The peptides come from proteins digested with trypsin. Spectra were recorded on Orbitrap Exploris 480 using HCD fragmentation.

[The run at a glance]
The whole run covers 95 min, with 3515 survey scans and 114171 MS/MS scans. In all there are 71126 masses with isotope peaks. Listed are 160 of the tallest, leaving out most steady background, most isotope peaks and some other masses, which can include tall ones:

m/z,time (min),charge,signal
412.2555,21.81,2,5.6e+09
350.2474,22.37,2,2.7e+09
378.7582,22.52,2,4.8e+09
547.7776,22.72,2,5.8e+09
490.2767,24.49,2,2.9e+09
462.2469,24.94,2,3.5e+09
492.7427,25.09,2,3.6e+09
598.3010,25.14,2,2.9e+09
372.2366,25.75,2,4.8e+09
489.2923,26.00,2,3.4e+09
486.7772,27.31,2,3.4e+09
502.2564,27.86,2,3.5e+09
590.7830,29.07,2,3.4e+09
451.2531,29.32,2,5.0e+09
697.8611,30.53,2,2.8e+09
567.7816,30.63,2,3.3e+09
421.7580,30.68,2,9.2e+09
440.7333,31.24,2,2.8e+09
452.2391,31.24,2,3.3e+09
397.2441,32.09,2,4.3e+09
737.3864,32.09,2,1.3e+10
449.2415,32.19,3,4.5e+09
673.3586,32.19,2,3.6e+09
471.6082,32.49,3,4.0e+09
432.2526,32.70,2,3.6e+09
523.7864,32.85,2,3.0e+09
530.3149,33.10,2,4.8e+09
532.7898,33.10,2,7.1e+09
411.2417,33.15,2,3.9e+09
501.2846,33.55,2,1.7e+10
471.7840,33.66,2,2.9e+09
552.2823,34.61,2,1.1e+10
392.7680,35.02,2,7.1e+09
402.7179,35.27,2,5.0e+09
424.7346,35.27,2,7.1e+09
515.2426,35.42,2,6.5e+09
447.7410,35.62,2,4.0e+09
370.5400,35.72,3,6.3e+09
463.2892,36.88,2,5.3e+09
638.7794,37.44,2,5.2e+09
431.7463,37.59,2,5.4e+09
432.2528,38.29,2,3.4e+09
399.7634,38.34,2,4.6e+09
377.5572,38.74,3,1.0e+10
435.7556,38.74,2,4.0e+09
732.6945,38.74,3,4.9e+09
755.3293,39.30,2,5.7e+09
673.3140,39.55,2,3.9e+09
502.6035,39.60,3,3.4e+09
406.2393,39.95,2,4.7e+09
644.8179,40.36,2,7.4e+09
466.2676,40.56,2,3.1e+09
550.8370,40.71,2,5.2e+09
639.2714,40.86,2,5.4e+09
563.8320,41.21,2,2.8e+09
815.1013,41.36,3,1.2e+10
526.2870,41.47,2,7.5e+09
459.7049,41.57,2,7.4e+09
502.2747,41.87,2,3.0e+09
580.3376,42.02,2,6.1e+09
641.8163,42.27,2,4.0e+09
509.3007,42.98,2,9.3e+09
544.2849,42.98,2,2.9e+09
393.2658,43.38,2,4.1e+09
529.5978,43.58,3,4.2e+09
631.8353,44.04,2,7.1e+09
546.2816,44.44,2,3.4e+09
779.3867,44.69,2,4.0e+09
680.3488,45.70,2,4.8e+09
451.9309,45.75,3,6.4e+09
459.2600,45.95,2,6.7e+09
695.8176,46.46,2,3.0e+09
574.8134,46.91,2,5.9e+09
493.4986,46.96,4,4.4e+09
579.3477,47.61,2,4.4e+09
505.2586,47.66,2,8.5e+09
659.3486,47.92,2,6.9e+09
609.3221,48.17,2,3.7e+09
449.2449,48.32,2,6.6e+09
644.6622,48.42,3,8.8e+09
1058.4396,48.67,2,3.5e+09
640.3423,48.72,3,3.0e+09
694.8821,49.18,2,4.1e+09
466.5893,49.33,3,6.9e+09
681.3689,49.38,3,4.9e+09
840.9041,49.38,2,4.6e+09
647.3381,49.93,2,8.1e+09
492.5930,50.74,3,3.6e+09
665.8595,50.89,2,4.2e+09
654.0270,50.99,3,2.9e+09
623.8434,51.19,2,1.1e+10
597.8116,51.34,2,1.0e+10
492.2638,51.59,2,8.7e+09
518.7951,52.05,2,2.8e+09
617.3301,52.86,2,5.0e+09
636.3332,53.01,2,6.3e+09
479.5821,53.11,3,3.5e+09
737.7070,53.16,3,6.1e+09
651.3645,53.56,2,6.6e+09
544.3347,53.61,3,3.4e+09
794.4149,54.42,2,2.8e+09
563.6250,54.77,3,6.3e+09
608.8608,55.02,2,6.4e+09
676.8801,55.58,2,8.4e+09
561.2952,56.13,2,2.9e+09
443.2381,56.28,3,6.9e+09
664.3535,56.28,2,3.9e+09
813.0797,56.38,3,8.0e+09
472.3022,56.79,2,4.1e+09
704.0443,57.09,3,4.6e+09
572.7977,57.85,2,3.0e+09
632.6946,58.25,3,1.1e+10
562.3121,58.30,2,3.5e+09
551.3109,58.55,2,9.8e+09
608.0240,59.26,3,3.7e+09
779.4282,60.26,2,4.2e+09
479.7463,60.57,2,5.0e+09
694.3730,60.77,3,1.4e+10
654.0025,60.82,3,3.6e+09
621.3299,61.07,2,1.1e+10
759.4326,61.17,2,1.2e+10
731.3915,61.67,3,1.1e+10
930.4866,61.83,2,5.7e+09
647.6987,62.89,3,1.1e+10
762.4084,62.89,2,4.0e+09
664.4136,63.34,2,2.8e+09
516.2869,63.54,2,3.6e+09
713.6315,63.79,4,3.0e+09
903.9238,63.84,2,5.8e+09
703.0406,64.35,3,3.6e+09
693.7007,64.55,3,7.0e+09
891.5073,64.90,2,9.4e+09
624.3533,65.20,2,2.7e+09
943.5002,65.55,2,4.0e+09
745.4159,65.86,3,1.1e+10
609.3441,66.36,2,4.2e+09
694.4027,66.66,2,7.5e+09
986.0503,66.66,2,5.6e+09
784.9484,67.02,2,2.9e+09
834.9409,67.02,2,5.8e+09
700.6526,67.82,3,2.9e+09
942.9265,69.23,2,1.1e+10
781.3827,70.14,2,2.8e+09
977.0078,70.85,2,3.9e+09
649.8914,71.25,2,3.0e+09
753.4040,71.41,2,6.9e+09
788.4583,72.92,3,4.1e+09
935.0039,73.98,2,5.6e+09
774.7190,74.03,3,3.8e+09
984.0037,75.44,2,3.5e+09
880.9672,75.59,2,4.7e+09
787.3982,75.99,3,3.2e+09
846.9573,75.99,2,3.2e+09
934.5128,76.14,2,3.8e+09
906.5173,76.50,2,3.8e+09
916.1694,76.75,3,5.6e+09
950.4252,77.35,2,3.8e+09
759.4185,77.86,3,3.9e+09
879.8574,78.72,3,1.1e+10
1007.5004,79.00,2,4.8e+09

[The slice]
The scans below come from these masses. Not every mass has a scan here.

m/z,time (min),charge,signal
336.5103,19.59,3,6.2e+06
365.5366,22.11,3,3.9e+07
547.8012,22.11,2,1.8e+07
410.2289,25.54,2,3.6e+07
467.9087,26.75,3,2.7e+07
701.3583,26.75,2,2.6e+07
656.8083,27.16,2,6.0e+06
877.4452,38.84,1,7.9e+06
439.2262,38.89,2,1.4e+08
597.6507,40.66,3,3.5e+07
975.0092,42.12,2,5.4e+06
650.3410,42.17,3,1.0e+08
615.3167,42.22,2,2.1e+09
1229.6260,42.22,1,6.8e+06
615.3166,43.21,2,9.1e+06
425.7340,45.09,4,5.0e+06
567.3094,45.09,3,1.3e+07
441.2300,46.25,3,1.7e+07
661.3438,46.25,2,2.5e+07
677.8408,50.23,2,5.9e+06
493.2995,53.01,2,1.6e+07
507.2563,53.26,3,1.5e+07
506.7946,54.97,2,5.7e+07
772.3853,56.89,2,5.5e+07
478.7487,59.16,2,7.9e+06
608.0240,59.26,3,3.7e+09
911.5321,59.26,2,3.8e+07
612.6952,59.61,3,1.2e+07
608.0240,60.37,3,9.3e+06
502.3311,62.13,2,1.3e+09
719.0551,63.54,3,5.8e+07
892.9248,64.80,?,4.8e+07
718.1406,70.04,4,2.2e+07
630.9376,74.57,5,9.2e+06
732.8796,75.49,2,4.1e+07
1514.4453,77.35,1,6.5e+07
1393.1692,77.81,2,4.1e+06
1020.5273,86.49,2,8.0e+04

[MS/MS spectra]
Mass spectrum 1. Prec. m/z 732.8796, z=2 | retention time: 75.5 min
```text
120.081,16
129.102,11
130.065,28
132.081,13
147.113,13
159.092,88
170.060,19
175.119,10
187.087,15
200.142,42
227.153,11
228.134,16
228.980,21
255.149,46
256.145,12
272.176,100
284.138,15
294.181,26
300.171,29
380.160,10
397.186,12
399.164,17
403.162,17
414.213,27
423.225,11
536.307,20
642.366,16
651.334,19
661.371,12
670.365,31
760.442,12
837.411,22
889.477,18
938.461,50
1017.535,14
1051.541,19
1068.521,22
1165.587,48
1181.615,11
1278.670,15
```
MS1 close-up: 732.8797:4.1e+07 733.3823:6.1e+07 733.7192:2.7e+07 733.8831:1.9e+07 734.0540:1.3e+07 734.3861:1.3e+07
Top candidate: WLNITWDLEFK
Conf.: 99%
Lower-ranked matches: none close
Marked peaks: 272.176 = a2; 159.092 = immonium W; 938.461 = y7; 1165.587 = y9; 300.171 = b2; 414.213 = b3; 294.181 = y2; 837.411 = y6; 536.307 = y4; 1051.541 = y8; 651.334 = y5; 403.162 = TWD internal; 120.081 = immonium F; 228.134 = LN internal; 1278.670 = y10; 147.113 = y1; 397.186 = b3-17; 423.225 = y3; 129.102 = y1-18

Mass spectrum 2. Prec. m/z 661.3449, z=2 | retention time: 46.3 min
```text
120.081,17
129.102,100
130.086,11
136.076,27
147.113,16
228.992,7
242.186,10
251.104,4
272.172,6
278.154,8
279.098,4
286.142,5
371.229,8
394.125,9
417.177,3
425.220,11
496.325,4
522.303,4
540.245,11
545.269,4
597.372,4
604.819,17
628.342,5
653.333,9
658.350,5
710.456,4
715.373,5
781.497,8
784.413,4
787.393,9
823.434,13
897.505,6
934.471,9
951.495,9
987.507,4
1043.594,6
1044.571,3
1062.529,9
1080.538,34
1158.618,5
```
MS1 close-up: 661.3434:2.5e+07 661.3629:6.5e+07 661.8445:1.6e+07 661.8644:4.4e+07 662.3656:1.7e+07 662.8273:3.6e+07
Top candidate: YDDFALTHVIK
Conf.: 99%
Lower-ranked matches: none close
Marked peaks: 129.102 = y1-18; 136.076 = immonium Y; 120.081 = immonium F; 147.113 = y1; 130.086 = y1-17; 242.186 = y2-18; 394.125 = b3; 781.497 = y7; 1043.594 = y9; 1158.618 = y10; 279.098 = b2; 251.104 = a2; 522.303 = y9^2+; 597.372 = y5; 710.456 = y6; 496.325 = y4

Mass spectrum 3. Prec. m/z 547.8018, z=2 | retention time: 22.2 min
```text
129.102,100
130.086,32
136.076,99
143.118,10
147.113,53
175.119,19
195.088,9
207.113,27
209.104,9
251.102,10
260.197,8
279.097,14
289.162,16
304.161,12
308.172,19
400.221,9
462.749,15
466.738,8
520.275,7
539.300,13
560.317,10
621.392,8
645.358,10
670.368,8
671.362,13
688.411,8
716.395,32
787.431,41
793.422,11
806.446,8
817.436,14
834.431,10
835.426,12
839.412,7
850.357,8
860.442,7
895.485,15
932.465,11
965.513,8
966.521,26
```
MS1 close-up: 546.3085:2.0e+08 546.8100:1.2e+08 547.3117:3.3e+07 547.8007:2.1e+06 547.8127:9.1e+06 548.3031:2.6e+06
Top candidate: LGHAALVEER
Conf.: 99%
Lower-ranked matches: none close
Marked peaks: 787.431 = y7; 716.395 = y6; 308.172 = b3; 175.119 = y1; 462.749 = y8^2+; 304.161 = y2; 143.118 = a2; 645.358 = y5

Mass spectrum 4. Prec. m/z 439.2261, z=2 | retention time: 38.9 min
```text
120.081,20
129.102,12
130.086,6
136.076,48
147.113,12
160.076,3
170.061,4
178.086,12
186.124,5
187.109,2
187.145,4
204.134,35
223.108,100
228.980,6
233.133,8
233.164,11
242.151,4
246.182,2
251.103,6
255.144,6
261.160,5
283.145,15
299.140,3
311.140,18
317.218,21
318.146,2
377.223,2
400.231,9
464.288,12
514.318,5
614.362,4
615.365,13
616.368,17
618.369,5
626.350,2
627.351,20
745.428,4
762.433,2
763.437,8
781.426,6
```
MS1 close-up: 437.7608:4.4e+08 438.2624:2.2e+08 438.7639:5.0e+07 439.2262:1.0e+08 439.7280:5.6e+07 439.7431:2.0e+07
Top candidate: SYYFIGK
Conf.: 98%
Lower-ranked matches: none close
Marked peaks: 223.108 = a2; 136.076 = immonium Y; 204.134 = y2; 317.218 = y3; 627.351 = y5; 120.081 = immonium F; 311.140 = YF internal; 283.145 = YF-28 internal; 147.113 = y1; 129.102 = y1-18; 464.288 = y4; 233.164 = FI-28 internal; 251.103 = b2; 130.086 = y1-17; 186.124 = y2-18; 261.160 = FI internal; 187.109 = y2-17

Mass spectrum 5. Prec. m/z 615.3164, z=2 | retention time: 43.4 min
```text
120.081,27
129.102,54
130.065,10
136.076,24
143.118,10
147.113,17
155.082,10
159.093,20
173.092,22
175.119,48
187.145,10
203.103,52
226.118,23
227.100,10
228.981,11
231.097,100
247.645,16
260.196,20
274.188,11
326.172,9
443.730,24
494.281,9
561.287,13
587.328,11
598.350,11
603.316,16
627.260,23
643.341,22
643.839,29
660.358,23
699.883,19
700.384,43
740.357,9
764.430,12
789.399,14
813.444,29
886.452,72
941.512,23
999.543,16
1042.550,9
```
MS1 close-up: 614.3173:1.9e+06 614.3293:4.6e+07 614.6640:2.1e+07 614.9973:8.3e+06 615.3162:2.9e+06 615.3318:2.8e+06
Top candidate: TELPEVGEDIK
Conf.: 99%
Lower-ranked matches: none close
Marked peaks: 231.097 = b2; 886.452 = y8; 129.102 = y1-18; 203.103 = a2; 443.730 = y8^2+; 660.358 = y6; 627.260 = PEVGED internal; 260.196 = y2; 147.113 = y1; 999.543 = y9; 789.399 = y7; 561.287 = y5; 326.172 = b3-18

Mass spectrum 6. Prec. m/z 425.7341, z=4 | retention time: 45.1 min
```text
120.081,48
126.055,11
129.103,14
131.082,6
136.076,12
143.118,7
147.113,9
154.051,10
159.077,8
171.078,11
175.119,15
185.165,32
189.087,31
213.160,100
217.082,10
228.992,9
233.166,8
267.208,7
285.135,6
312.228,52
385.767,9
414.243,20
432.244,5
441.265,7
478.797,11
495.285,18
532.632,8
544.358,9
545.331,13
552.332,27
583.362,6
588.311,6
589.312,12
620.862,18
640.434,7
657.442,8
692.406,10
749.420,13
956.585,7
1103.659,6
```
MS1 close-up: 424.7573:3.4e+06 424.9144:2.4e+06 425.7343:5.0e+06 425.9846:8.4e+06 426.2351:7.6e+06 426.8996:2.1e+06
Top candidate: SESGVHFGQILEKLR
Conf.: 90%
Lower-ranked matches: none close
Marked peaks: 120.081 = immonium F; 189.087 = a2; 552.332 = y9^2+; 414.243 = y10^3+; 495.285 = y13^3+; 620.862 = y10^2+; 175.119 = y1; 478.797 = y8^2+; 217.082 = b2; 956.585 = y8; 1103.659 = y9

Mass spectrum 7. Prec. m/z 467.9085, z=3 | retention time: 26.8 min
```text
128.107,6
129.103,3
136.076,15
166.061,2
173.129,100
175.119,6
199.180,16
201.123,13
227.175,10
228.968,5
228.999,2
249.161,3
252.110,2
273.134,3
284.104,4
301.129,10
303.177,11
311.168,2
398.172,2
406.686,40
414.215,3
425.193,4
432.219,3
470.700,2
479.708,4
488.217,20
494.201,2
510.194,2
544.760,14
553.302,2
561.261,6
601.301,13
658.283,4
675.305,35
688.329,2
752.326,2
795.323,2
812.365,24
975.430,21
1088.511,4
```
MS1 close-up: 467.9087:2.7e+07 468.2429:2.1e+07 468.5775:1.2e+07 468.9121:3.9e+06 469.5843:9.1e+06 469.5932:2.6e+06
Top candidate: SIILYHNEEQR
Conf.: 99%
Lower-ranked matches: none close
Marked peaks: 173.129 = a2; 406.686 = y6^2+; 675.305 = y5; 812.365 = y6; 975.430 = y7; 488.217 = y7^2+; 199.180 = II-28 internal; 136.076 = immonium Y; 544.760 = y8^2+; 201.123 = b2; 601.301 = y9^2+; 303.177 = y2; 227.175 = II internal; 301.129 = YH internal; 561.261 = y4; 175.119 = y1; 658.283 = y5-17; 479.708 = y7-17^2+; 1088.511 = y8; 432.219 = y3; 414.215 = LYH internal; 273.134 = YH-28 internal; 252.110 = HN internal; 398.172 = y6-17^2+; 510.194 = HNEE internal

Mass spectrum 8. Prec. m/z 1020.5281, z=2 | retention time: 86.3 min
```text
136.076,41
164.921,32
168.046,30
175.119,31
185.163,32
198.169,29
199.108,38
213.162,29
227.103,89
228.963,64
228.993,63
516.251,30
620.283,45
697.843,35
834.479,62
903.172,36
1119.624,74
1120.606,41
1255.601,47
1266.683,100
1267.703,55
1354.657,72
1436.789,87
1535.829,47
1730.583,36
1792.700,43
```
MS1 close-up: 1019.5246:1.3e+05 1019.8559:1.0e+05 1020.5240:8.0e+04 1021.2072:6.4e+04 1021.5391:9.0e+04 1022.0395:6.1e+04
Top candidate: unassigned

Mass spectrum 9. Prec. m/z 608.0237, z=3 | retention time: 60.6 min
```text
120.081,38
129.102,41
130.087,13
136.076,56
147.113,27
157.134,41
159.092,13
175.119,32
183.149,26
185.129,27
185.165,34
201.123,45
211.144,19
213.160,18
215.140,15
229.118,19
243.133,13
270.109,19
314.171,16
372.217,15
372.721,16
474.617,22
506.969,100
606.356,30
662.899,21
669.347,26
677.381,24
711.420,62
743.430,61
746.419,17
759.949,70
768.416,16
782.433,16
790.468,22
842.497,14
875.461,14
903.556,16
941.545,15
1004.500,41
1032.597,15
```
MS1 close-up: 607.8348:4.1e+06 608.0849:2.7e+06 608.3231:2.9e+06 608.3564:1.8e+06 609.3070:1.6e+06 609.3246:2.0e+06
Top candidate: LPLDTEIVVVPLKEEK
Conf.: 90%
Lower-ranked matches: none close
Marked peaks: 743.430 = y6; 129.102 = y1-18; 147.113 = y1; 183.149 = a2; 669.347 = b6; 211.144 = b2; 782.433 = b7; 372.217 = y6^2+; 842.497 = y7; 130.087 = y1-17

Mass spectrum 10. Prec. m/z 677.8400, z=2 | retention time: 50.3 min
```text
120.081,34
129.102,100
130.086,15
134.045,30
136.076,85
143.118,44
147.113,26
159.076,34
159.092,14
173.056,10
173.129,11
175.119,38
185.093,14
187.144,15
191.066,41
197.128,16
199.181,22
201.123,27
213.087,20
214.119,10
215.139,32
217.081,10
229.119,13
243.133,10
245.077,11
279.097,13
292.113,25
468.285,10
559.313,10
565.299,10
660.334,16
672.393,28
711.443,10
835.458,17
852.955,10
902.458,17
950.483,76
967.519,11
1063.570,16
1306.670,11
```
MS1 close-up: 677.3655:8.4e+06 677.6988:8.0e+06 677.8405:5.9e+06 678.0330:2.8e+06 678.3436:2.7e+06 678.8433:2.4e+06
Top candidate: KVETTLYDLTGD
Conf.: 99%
Lower-ranked matches: none close
Marked peaks: 136.076 = immonium Y; 950.483 = b8; 191.066 = y2; 134.045 = y1; 672.393 = b6; 292.113 = y3; 835.458 = b7; 1063.570 = b9; 559.313 = b5; 173.056 = y2-18

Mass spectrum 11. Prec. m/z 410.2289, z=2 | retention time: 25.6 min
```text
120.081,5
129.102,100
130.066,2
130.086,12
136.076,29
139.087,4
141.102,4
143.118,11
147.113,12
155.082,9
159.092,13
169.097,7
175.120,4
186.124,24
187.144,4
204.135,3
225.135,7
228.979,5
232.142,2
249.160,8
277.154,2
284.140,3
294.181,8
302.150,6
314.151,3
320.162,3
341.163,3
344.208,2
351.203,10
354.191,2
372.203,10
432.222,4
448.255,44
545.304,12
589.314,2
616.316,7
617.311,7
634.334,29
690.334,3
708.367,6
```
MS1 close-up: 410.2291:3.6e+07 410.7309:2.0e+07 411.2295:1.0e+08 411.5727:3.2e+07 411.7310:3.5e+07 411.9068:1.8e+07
Top candidate: GKWPGFK
Conf.: 99%
Lower-ranked matches: none close
Marked peaks: 129.102 = y1-18; 448.255 = y4; 634.334 = y5; 186.124 = b2; 159.092 = immonium W; 130.086 = y1-17; 147.113 = y1; 372.203 = b3; 351.203 = y3; 155.082 = PG internal; 294.181 = y2; 169.097 = b2-17; 617.311 = y5-17; 302.150 = PGF internal; 120.081 = immonium F; 341.163 = WPG internal; 284.140 = WP internal; 344.208 = a3; 354.191 = b3-18; 277.154 = y2-17

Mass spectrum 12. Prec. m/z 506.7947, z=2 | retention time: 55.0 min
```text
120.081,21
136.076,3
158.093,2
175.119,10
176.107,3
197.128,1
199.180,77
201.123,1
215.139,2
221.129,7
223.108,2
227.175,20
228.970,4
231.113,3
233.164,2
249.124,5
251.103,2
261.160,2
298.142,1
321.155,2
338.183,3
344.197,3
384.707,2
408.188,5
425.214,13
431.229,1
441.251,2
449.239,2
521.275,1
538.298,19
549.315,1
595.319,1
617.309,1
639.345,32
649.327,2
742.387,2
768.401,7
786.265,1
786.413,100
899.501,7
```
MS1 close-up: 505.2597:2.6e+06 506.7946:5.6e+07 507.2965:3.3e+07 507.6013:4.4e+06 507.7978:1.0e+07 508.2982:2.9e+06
Top candidate: LIFTISYR
Conf.: 99%
Lower-ranked matches: none close
Marked peaks: 786.413 = y6; 199.180 = a2; 639.345 = y5; 120.081 = immonium F; 227.175 = b2; 538.298 = y4; 425.214 = y3; 175.119 = y1; 899.501 = y7; 768.401 = y6-18; 221.129 = FT-28 internal; 249.124 = FT internal; 408.188 = y3-17; 338.183 = y2; 231.113 = FT-18 internal; 136.076 = immonium Y; 158.093 = y1-17; 223.108 = SY-28 internal; 321.155 = y2-17; 251.103 = SY internal; 215.139 = TI internal; 261.160 = IF internal; 233.164 = IF-28 internal; 441.251 = y7-18^2+; 384.707 = y6-18^2+; 449.239 = FTIS internal; 197.128 = TI-18 internal; 201.123 = IS internal; 521.275 = y4-17

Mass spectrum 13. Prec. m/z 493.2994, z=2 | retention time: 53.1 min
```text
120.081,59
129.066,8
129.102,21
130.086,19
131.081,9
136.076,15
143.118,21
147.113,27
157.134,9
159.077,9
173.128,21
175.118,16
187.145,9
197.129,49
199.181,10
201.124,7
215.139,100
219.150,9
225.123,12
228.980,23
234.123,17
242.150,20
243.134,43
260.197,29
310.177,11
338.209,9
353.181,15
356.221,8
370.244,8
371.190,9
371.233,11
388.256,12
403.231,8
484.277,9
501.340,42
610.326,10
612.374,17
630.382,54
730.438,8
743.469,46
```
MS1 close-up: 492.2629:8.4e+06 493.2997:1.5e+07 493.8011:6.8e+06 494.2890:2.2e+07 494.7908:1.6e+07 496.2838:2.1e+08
Top candidate: ELLELQLK
Conf.: 95%
Lower-ranked matches: none close
Marked peaks: 215.139 = a2; 630.382 = y5; 743.469 = y6; 243.134 = b2; 501.340 = y4; 260.197 = y2; 147.113 = y1; 129.102 = y1-18; 242.150 = LQ internal; 130.086 = y1-17; 612.374 = y5-18; 353.181 = ELQ-18 internal; 225.123 = b2-18; 388.256 = y3; 371.233 = y3-17; 371.190 = ELQ internal; 484.277 = LELQ internal; 338.209 = b3-18; 356.221 = b3; 370.244 = y3-18

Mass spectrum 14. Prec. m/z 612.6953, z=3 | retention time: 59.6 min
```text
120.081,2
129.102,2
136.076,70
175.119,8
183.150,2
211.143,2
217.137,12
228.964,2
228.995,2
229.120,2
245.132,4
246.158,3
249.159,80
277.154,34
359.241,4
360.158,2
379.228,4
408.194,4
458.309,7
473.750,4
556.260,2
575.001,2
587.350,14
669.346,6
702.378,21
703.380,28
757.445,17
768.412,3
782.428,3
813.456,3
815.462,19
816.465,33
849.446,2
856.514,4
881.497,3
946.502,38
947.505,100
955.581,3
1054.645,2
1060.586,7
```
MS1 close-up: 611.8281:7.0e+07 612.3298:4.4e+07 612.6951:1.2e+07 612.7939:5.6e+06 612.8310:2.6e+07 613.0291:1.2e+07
Top candidate: LPLDTEIVVVPLK[Methyl]EEK
Conf.: 25%
Lower-ranked matches: LPLDTEIVVVPLKEE[Methyl]K (confidence 5%); LPLDTEIVVVPLKE[Methyl]EK (confidence 5%); anything else (confidence 65%)
Marked peaks (top candidate): 757.445 = y6; 669.346 = b6; 379.228 = y6^2+; 856.514 = y7; 955.581 = y8; 881.497 = b8; 782.428 = b7; 1054.645 = y9; 183.150 = a2; 211.143 = b2; 575.001 = y15^3+; 129.102 = y1-18

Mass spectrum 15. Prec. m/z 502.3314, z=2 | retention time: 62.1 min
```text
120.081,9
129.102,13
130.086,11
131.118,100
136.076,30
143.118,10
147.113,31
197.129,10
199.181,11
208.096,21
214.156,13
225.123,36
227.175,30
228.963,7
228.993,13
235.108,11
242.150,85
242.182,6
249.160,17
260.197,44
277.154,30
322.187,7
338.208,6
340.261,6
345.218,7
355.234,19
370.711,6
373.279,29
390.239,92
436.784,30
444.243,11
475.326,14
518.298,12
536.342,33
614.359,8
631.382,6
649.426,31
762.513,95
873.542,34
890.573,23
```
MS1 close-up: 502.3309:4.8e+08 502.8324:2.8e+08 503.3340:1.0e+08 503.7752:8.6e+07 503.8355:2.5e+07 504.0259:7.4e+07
Top candidate: LQLLYIIK
Conf.: 99%
Lower-ranked matches: none close
Marked peaks: 762.513 = y6; 390.239 = LLY internal; 242.150 = b2; 260.197 = y2; 225.123 = b2-17; 873.542 = y7-17; 536.342 = y4; 147.113 = y1; 649.426 = y5; 277.154 = LY internal; 136.076 = immonium Y; 227.175 = LL internal; 373.279 = y3; 890.573 = y7; 355.234 = b3; 249.160 = LY-28 internal; 214.156 = a2; 129.102 = y1-18; 518.298 = QLLY internal; 199.181 = LL-28 internal; 130.086 = y1-17; 614.359 = b5-17; 631.382 = b5; 338.208 = b3-17

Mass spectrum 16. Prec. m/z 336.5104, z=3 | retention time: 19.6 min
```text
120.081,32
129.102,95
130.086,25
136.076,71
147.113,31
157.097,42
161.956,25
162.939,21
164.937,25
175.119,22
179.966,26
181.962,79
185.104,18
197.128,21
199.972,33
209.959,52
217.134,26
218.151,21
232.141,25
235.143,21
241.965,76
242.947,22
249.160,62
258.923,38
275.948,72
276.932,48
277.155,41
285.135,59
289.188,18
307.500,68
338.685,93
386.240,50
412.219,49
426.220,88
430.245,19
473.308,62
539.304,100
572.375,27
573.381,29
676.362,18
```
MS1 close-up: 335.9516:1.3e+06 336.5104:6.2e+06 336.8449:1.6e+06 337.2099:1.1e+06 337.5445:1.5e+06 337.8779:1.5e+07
Top candidate: SPFHLGHGR
Conf.: 99%
Lower-ranked matches: none close
Marked peaks: 539.304 = y5; 338.685 = y6^2+; 426.220 = y4; 307.500 = y8^3+; 412.219 = y7^2+; 157.097 = a2; 120.081 = immonium F; 232.141 = y2; 175.119 = y1; 676.362 = y6; 185.104 = y3^2+

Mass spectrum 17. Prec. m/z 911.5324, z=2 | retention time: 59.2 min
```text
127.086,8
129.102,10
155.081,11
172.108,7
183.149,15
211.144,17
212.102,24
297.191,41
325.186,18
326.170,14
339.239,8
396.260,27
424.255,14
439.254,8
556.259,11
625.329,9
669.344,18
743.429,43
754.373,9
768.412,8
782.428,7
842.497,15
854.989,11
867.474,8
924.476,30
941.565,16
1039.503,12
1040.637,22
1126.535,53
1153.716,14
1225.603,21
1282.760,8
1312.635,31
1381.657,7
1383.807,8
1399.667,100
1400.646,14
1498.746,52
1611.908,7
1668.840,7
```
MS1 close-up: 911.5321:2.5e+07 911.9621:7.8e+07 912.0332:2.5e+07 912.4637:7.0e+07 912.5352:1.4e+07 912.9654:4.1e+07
The same neutral mass as scan 9, at another charge. Recurring here: scan 9's b2, b6, b7, y6 and y7.
Top candidate: LPLDTEIVVVPLKEEK
Conf.: 98%
Lower-ranked matches: none close
Marked peaks: 743.429 = y6; 1040.637 = y9; 669.344 = b6; 211.144 = b2; 941.565 = y8; 183.149 = a2; 842.497 = y7; 326.170 = PLD internal; 1153.716 = y10; 854.989 = y15^2+; 556.259 = PLDTE internal; 129.102 = y1-18; 339.239 = PLK internal; 439.254 = b4; 1282.760 = y11; 1383.807 = y12; 782.428 = b7; 1611.908 = y14

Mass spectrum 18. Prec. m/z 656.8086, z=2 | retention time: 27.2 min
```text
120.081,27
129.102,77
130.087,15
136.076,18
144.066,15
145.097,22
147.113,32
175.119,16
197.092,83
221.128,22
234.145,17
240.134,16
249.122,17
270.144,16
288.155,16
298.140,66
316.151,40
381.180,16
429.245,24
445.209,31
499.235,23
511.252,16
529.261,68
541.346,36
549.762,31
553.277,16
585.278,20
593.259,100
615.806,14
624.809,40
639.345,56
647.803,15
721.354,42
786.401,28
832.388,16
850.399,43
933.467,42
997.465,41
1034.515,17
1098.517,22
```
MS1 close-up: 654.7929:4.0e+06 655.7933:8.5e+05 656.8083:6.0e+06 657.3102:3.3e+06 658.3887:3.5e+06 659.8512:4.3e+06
Top candidate: [Acetyl]-TATFEKPDM[Oxidation]SK
Conf.: 99%
Lower-ranked matches: none close
Marked peaks: 593.259 = y5; 197.092 = b2-18; 129.102 = y1-18; 529.261 = y5-64; 298.140 = b3-18; 850.399 = y7; 721.354 = y6; 933.467 = y8-64; 997.465 = y8; 316.151 = b3; 624.809 = precursor-64^2+; 147.113 = y1; 445.209 = b4-18; 549.762 = y9^2+; 786.401 = y7-64; 120.081 = immonium F; 499.235 = y8^2+; 1098.517 = y9; 221.128 = TF-28 internal; 585.278 = y10^2+; 1034.515 = y9-64; 249.122 = TF internal; 234.145 = y2; 553.277 = y10-64^2+; 381.180 = y3; 288.155 = a3; 832.388 = y7-18; 130.087 = y1-17; 647.803 = precursor-18^2+; 144.066 = b1

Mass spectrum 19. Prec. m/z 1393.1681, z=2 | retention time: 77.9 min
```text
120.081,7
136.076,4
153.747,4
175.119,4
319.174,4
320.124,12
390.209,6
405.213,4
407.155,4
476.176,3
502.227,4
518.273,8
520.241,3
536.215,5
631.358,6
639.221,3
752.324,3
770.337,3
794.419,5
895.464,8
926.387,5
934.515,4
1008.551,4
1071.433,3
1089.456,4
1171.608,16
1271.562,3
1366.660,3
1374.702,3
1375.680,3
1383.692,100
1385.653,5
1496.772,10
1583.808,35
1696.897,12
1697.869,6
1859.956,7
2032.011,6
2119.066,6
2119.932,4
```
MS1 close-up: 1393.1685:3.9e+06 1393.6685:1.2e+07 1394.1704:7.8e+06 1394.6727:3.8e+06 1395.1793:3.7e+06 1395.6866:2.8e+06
Top candidate: FGDISFSGDYISIPDYLTYIQASGR
Conf.: 99%
Lower-ranked matches: none close
Marked peaks: 1383.692 = y12; 1583.808 = y14; 1171.608 = y10; 320.124 = b3; 1696.897 = y15; 1496.772 = y13; 518.273 = y5; 895.464 = y8; 1859.956 = y16; 120.081 = immonium F; 631.358 = y6; 2119.066 = y19; 2032.011 = y18; 390.209 = y4; 794.419 = y7; 926.387 = b9; 405.213 = YIQ internal; 1089.456 = b10; 175.119 = y1; 1008.551 = y9; 502.227 = b5-18; 136.076 = immonium Y; 319.174 = y3; 407.155 = FSGD internal; 520.241 = b5; 1071.433 = b10-18; 1366.660 = y12-17; 1271.562 = b12-18

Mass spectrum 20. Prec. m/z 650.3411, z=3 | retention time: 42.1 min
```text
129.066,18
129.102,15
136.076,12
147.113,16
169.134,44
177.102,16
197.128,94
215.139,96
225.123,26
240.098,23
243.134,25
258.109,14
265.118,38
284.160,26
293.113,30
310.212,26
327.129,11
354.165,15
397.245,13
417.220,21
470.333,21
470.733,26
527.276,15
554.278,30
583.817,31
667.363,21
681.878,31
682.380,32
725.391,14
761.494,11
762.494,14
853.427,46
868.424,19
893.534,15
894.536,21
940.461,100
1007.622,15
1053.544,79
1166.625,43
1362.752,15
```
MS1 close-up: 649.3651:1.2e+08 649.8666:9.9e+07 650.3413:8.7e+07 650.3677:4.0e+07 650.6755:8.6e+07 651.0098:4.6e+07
Top candidate: ELEQSPIVLSGELHNQR
Conf.: 95%
Lower-ranked matches: none close
Marked peaks: 940.461 = y8; 215.139 = a2; 1053.544 = y9; 853.427 = y7; 682.380 = y12^2+ M+1; 681.878 = y12^2+; 554.278 = y4; 310.212 = PIV internal; 225.123 = b2-18; 470.733 = y8^2+; 243.134 = b2; 240.098 = EQ-18 internal; 667.363 = y5; 417.220 = y3; 527.276 = y9^2+; 354.165 = b3-18; 1362.752 = y12; 258.109 = EQ internal; 725.391 = y13^2+; 397.245 = SPIV internal

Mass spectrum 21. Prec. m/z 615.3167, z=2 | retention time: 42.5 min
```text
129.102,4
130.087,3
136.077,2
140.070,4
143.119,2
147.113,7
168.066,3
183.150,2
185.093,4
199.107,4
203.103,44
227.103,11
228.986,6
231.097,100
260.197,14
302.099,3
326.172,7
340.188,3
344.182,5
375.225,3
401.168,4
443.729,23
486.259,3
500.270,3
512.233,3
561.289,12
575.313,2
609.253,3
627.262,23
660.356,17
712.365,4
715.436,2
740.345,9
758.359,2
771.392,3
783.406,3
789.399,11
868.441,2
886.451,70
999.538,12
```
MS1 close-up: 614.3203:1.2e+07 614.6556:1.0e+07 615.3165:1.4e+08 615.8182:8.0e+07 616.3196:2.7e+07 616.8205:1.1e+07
Same precursor as scan 5. The peaks in common include scan 5's y1, y2, y5, y6, y7, y8, y8^2+ and y9.
Top candidate: TELPEVGEDIK
Conf.: 99%
Lower-ranked matches: none close
Marked peaks: 231.097 = b2; 886.451 = y8; 203.103 = a2; 443.729 = y8^2+; 627.262 = PEVGED internal; 660.356 = y6; 260.197 = y2; 561.289 = y5; 999.538 = y9; 789.399 = y7; 227.103 = PE internal; 147.113 = y1; 326.172 = b3-18; 344.182 = b3; 129.102 = y1-18; 199.107 = PE-28 internal; 401.168 = VGED internal; 512.233 = PEVGE internal; 130.087 = y1-17; 302.099 = GED internal; 375.225 = y3; 340.188 = ELP internal; 486.259 = y4-18; 771.392 = y7-18; 500.270 = y9^2+; 868.441 = y8-18

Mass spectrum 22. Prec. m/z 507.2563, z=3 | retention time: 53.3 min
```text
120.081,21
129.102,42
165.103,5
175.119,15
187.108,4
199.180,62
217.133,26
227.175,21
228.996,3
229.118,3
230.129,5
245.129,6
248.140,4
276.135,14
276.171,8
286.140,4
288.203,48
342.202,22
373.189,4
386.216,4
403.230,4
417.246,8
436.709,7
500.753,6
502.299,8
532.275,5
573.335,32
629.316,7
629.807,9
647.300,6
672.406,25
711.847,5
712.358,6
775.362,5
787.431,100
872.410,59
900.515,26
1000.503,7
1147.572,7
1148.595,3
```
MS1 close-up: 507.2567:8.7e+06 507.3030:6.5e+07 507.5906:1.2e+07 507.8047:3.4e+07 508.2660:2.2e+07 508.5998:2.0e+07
Top candidate: PFQFKPQDDLER
Conf.: 99%
Lower-ranked matches: none close
Marked peaks: 872.410 = y7; 217.133 = a2; 120.081 = immonium F; 175.119 = y1; 629.807 = y10-17^2+; 417.246 = y3; 1147.572 = y9; 629.316 = y10-18^2+; 1000.503 = y8; 436.709 = y7^2+; 500.753 = y8^2+; 245.129 = b2; 647.300 = y5; 711.847 = y11^2+; 532.275 = y4; 775.362 = y6; 373.189 = b3

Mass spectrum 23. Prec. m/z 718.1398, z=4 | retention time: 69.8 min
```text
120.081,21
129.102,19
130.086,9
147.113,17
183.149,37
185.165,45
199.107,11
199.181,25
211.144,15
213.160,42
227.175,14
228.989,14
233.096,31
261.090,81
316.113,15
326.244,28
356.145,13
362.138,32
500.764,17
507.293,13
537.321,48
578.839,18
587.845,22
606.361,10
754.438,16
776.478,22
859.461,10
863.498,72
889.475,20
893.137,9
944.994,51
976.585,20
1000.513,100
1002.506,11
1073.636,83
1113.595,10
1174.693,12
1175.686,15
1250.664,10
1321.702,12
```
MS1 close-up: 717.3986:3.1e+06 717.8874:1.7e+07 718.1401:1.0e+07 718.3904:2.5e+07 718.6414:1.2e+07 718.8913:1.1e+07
Top candidate: LVLIAEDVQPEEIVAHLPPLC[Carbamidomethyl]EEKK
Conf.: 90%
Lower-ranked matches: none close
Marked peaks: 1000.513 = y8; 944.994 = y16^2+; 185.165 = a2; 213.160 = b2; 326.244 = b3; 129.102 = y1-18; 147.113 = y1; 500.764 = y8^2+; 754.438 = b7; 316.113 = AED internal; 356.145 = PEE internal; 1321.702 = y11; 1113.595 = y9; 1250.664 = y10; 130.086 = y1-17

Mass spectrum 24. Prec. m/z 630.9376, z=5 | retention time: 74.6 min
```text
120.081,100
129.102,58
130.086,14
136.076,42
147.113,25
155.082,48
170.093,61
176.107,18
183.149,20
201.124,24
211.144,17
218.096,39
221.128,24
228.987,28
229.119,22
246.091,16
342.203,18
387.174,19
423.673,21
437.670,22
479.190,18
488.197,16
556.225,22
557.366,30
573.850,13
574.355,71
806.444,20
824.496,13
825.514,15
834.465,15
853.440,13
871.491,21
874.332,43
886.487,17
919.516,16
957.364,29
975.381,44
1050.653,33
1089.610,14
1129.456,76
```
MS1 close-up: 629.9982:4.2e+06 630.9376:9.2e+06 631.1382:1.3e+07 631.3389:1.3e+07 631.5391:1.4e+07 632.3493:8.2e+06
Top candidate: NMFTGVQNGYRYYLKIIFTHFPITVK
Conf.: 60%
Lower-ranked matches: anything else (confidence 40%)
Marked peaks: 120.081 = immonium F; 129.102 = y1-18; 136.076 = immonium Y; 218.096 = a2; 557.366 = y5; 147.113 = y1; 886.487 = y22^3+; 246.091 = b2; 834.465 = y20^3+; 1089.610 = y9; 130.086 = y1-17

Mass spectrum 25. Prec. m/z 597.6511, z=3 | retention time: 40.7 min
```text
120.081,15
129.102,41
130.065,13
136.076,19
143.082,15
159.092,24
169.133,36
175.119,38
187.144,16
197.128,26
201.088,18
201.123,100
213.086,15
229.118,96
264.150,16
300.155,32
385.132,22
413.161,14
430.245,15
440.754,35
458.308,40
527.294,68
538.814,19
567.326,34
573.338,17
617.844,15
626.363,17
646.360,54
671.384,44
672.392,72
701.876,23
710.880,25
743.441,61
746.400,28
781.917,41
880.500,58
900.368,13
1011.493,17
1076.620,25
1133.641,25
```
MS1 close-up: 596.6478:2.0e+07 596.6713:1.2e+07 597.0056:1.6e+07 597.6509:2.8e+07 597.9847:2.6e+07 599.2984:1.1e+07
Top candidate: VEAAEGTGPVHAVDVALR
Conf.: 99%
Lower-ranked matches: none close
Marked peaks: 201.123 = a2; 229.118 = b2; 743.441 = y7; 880.500 = y8; 646.360 = y13^2+; 781.917 = y16^2+; 458.308 = y4; 175.119 = y1; 169.133 = PV-28 internal; 440.754 = y8^2+; 567.326 = y11^2+; 300.155 = b3; 746.400 = y15^2+; 197.128 = PV internal; 710.880 = y14^2+; 1133.641 = y11; 1076.620 = y10; 701.876 = y14-18^2+; 538.814 = y10^2+; 201.088 = EA internal; 573.338 = y5; 617.844 = y12^2+; 143.082 = AA internal

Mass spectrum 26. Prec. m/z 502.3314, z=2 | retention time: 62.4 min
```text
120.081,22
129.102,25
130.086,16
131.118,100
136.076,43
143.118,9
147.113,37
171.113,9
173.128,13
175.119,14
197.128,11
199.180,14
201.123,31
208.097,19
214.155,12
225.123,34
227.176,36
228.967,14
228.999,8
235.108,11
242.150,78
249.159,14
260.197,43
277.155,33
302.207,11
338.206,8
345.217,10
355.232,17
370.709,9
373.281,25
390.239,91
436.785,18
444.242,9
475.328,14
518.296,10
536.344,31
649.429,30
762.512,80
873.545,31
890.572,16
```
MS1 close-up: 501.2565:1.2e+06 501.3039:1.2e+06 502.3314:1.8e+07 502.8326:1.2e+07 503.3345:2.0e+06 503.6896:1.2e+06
Same precursor as scan 15 and at about the same time. The peaks in common include scan 15's b3, y1, y2, y3, y4, y5, y6 and y7.
Top candidate: LQLLYIIK
Conf.: 99%
Lower-ranked matches: none close
Marked peaks: 390.239 = LLY internal; 762.512 = y6; 242.150 = b2; 136.076 = immonium Y; 260.197 = y2; 147.113 = y1; 227.176 = LL internal; 225.123 = b2-17; 277.155 = LY internal; 873.545 = y7-17; 536.344 = y4; 649.429 = y5; 373.281 = y3; 129.102 = y1-18; 355.232 = b3; 890.572 = y7; 130.086 = y1-17; 249.159 = LY-28 internal; 199.180 = LL-28 internal; 214.155 = a2; 518.296 = QLLY internal; 338.206 = b3-17

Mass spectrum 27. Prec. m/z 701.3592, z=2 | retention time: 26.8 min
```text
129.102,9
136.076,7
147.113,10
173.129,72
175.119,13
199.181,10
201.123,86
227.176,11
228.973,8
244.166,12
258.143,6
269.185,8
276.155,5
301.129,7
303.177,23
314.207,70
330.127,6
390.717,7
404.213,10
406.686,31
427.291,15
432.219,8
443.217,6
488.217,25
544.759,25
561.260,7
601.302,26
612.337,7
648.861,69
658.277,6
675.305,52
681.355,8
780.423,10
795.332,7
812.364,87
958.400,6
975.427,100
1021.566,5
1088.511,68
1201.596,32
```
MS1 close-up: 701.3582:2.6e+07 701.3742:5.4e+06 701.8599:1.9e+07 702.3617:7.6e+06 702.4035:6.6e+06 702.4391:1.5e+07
The same neutral mass as scan 7, at another charge and at about the same time. The peaks in common include that scan's y5, y6, y6^2+, y7, y7^2+, y8, y8^2+ and y9^2+.
Top candidate: SIILYHNEEQR
Conf.: 99%
Lower-ranked matches: none close
Marked peaks: 975.427 = y7; 812.364 = y6; 201.123 = b2; 173.129 = a2; 314.207 = b3; 1088.511 = y8; 675.305 = y5; 1201.596 = y9; 406.686 = y6^2+; 601.302 = y9^2+; 544.759 = y8^2+; 488.217 = y7^2+; 303.177 = y2; 427.291 = b4; 175.119 = y1; 227.176 = II internal; 199.181 = II-28 internal; 432.219 = y3; 561.260 = y4; 795.332 = y6-17; 136.076 = immonium Y; 301.129 = YH internal; 958.400 = y7-17; 658.277 = y5-17

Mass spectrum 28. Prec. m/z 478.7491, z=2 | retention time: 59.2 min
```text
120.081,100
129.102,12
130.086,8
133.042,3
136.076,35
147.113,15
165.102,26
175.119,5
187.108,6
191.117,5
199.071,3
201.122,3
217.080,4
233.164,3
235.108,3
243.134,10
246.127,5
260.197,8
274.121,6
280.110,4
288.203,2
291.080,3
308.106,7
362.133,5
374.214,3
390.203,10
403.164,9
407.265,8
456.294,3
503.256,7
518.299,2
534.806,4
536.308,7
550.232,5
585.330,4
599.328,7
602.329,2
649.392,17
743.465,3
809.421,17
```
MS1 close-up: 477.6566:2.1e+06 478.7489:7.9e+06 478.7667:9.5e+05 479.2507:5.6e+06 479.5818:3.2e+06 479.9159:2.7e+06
Top candidate: FC[Carbamidomethyl]LEFLK
Conf.: 99%
Lower-ranked matches: none close
Marked peaks: 120.081 = immonium F; 649.392 = y5; 809.421 = y6; 147.113 = y1; 129.102 = y1-18; 390.203 = LEF internal; 243.134 = LE internal; 403.164 = C[Carbamidomethyl]LE internal; 130.086 = y1-17; 260.197 = y2; 407.265 = y3; 536.308 = y4; 308.106 = b2; 274.121 = C[Carbamidomethyl]L internal; 550.232 = b4; 246.127 = C[Carbamidomethyl]L-28 internal; 280.110 = a2; 133.042 = immonium C(cam); 518.299 = y4-18

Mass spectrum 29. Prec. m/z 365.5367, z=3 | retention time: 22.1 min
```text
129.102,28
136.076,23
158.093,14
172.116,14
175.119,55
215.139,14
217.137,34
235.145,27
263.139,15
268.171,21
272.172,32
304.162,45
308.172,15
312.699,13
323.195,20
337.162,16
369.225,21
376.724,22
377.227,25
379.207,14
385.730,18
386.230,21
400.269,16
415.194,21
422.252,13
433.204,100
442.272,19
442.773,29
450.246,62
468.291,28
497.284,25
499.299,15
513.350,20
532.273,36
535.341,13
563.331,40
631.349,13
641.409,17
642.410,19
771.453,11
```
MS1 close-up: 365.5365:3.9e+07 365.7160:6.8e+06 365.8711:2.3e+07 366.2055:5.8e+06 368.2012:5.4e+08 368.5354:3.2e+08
Same neutral mass as scan 3, in a different charge state and at about the same time. The peaks in common include scan 3's b3, y1 and y2.
Top candidate: LGHAALVEER
Conf.: 99%
Lower-ranked matches: none close
Marked peaks: 433.204 = y3; 450.246 = b5; 175.119 = y1; 304.162 = y2; 563.331 = b6; 532.273 = y4; 415.194 = y3-18; 337.162 = GHAA internal; 308.172 = b3; 379.207 = b4; 158.093 = y1-17; 422.252 = a5

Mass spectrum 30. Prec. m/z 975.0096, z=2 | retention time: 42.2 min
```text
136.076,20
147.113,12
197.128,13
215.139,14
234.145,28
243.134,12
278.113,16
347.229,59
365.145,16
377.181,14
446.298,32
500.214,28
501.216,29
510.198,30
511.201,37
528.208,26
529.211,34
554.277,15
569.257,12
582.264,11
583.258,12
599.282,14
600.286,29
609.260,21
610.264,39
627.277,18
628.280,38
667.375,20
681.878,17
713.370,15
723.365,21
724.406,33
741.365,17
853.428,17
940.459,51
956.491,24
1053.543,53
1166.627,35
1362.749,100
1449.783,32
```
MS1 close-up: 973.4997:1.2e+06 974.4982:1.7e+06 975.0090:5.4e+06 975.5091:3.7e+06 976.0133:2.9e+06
The same neutral mass as scan 20, in a different charge state and at about the same time. Recurring here: scan 20's b2, y4, y7, y8, y9, y12 and y12^2+.
Top candidate: ELEQSPIVLSGELHNQR
Conf.: 98%
Lower-ranked matches: none close
Marked peaks: 1362.749 = y12; 1053.543 = y9; 940.459 = y8; 1449.783 = y13; 853.428 = y7; 681.878 = y12^2+; 554.277 = y4; 215.139 = a2; 243.134 = b2; 569.257 = b5-18

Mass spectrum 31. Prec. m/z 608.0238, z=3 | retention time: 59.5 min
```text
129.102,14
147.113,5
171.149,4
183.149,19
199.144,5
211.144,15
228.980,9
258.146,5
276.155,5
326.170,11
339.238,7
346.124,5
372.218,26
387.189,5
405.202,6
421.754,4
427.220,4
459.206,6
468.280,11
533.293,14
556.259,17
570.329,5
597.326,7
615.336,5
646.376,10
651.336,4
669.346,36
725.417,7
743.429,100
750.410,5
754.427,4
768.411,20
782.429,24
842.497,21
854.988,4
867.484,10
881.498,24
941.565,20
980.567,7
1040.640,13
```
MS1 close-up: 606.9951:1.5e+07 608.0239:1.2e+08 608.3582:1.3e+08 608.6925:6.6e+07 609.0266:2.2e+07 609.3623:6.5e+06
Same precursor as scan 9. The peaks in common include scan 9's b2, b6, b7, y1, y6, y6^2+ and y7.
Top candidate: LPLDTEIVVVPLKEEK
Conf.: 99%
Lower-ranked matches: none close
Marked peaks: 743.429 = y6; 669.346 = b6; 372.218 = y6^2+; 881.498 = b8; 782.429 = b7; 842.497 = y7; 941.565 = y8; 183.149 = a2; 556.259 = PLDTE internal; 211.144 = b2; 129.102 = y1-18; 533.293 = y4; 1040.640 = y9; 326.170 = PLD internal; 468.280 = PLKE internal; 646.376 = y5; 980.567 = b9; 597.326 = PLKEE internal; 339.238 = PLK internal; 725.417 = y6-18; 459.206 = LDTE internal; 405.202 = y3; 387.189 = y3-18; 570.329 = y15^3+; 147.113 = y1; 276.155 = y2; 258.146 = y2-18; 199.144 = VV internal; 346.124 = DTE internal; 171.149 = VV-28 internal; 651.336 = b6-18; 427.220 = PLDT internal; 421.754 = y7^2+; 854.988 = y15^2+

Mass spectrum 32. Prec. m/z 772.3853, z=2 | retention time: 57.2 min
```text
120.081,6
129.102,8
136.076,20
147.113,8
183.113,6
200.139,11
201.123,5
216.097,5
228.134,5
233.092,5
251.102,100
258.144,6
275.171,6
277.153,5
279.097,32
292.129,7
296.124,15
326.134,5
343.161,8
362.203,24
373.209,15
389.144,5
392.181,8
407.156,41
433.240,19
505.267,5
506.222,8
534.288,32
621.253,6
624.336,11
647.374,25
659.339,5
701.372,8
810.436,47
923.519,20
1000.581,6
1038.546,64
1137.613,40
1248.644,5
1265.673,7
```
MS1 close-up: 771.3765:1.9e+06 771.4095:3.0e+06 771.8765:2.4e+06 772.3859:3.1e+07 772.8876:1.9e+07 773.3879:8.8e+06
Top candidate: DYQVDIYLTASQK
Conf.: 99%
Lower-ranked matches: none close
Marked peaks: 251.102 = a2; 1038.546 = y9; 810.436 = y7; 407.156 = b3; 1137.613 = y10; 279.097 = b2; 534.288 = y5; 647.374 = y6; 362.203 = y3; 136.076 = immonium Y; 923.519 = y8; 433.240 = y4; 373.209 = LTAS internal; 624.336 = y11-18^2+; 200.139 = QV-28 internal; 129.102 = y1-18; 147.113 = y1; 392.181 = DIY internal; 343.161 = QVD internal; 506.222 = b4; 1265.673 = y11; 292.129 = YQ internal; 258.144 = y2-17; 275.171 = y2; 621.253 = b5; 389.144 = b3-18; 1248.644 = y11-17; 277.153 = IY internal; 228.134 = QV internal; 505.267 = DIYL internal; 216.097 = SQ internal

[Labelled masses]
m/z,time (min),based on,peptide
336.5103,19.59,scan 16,SPFHLGHGR
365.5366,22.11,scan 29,LGHAALVEER
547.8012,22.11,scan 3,LGHAALVEER
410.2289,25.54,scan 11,GKWPGFK
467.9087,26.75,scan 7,SIILYHNEEQR
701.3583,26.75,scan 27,SIILYHNEEQR
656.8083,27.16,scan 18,[Acetyl]-TATFEKPDM[Oxidation]SK
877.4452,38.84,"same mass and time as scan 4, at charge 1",SYYFIGK
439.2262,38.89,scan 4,SYYFIGK
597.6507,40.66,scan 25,VEAAEGTGPVHAVDVALR
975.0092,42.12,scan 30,ELEQSPIVLSGELHNQR
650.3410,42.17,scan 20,ELEQSPIVLSGELHNQR
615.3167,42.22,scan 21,TELPEVGEDIK
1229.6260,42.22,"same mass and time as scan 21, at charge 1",TELPEVGEDIK
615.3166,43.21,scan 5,TELPEVGEDIK
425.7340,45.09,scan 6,SESGVHFGQILEKLR
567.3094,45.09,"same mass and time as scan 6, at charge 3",SESGVHFGQILEKLR
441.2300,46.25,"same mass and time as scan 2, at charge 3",YDDFALTHVIK
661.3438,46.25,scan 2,YDDFALTHVIK
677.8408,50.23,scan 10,KVETTLYDLTGD
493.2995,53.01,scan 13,ELLELQLK
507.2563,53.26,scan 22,PFQFKPQDDLER
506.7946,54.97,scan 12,LIFTISYR
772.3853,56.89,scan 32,DYQVDIYLTASQK
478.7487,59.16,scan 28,FC[Carbamidomethyl]LEFLK
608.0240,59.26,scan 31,LPLDTEIVVVPLKEEK
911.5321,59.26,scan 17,LPLDTEIVVVPLKEEK
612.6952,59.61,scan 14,LPLDTEIVVVPLK[Methyl]EEK (only a guess)
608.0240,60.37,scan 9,LPLDTEIVVVPLKEEK
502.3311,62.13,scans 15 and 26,LQLLYIIK
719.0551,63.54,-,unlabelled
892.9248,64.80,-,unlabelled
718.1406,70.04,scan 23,LVLIAEDVQPEEIVAHLPPLC[Carbamidomethyl]EEKK
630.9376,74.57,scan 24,NMFTGVQNGYRYYLKIIFTHFPITVK (uncertain)
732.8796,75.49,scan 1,WLNITWDLEFK
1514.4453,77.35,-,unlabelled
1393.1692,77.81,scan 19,FGDISFSGDYISIPDYLTYIQASGR
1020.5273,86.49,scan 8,unlabelled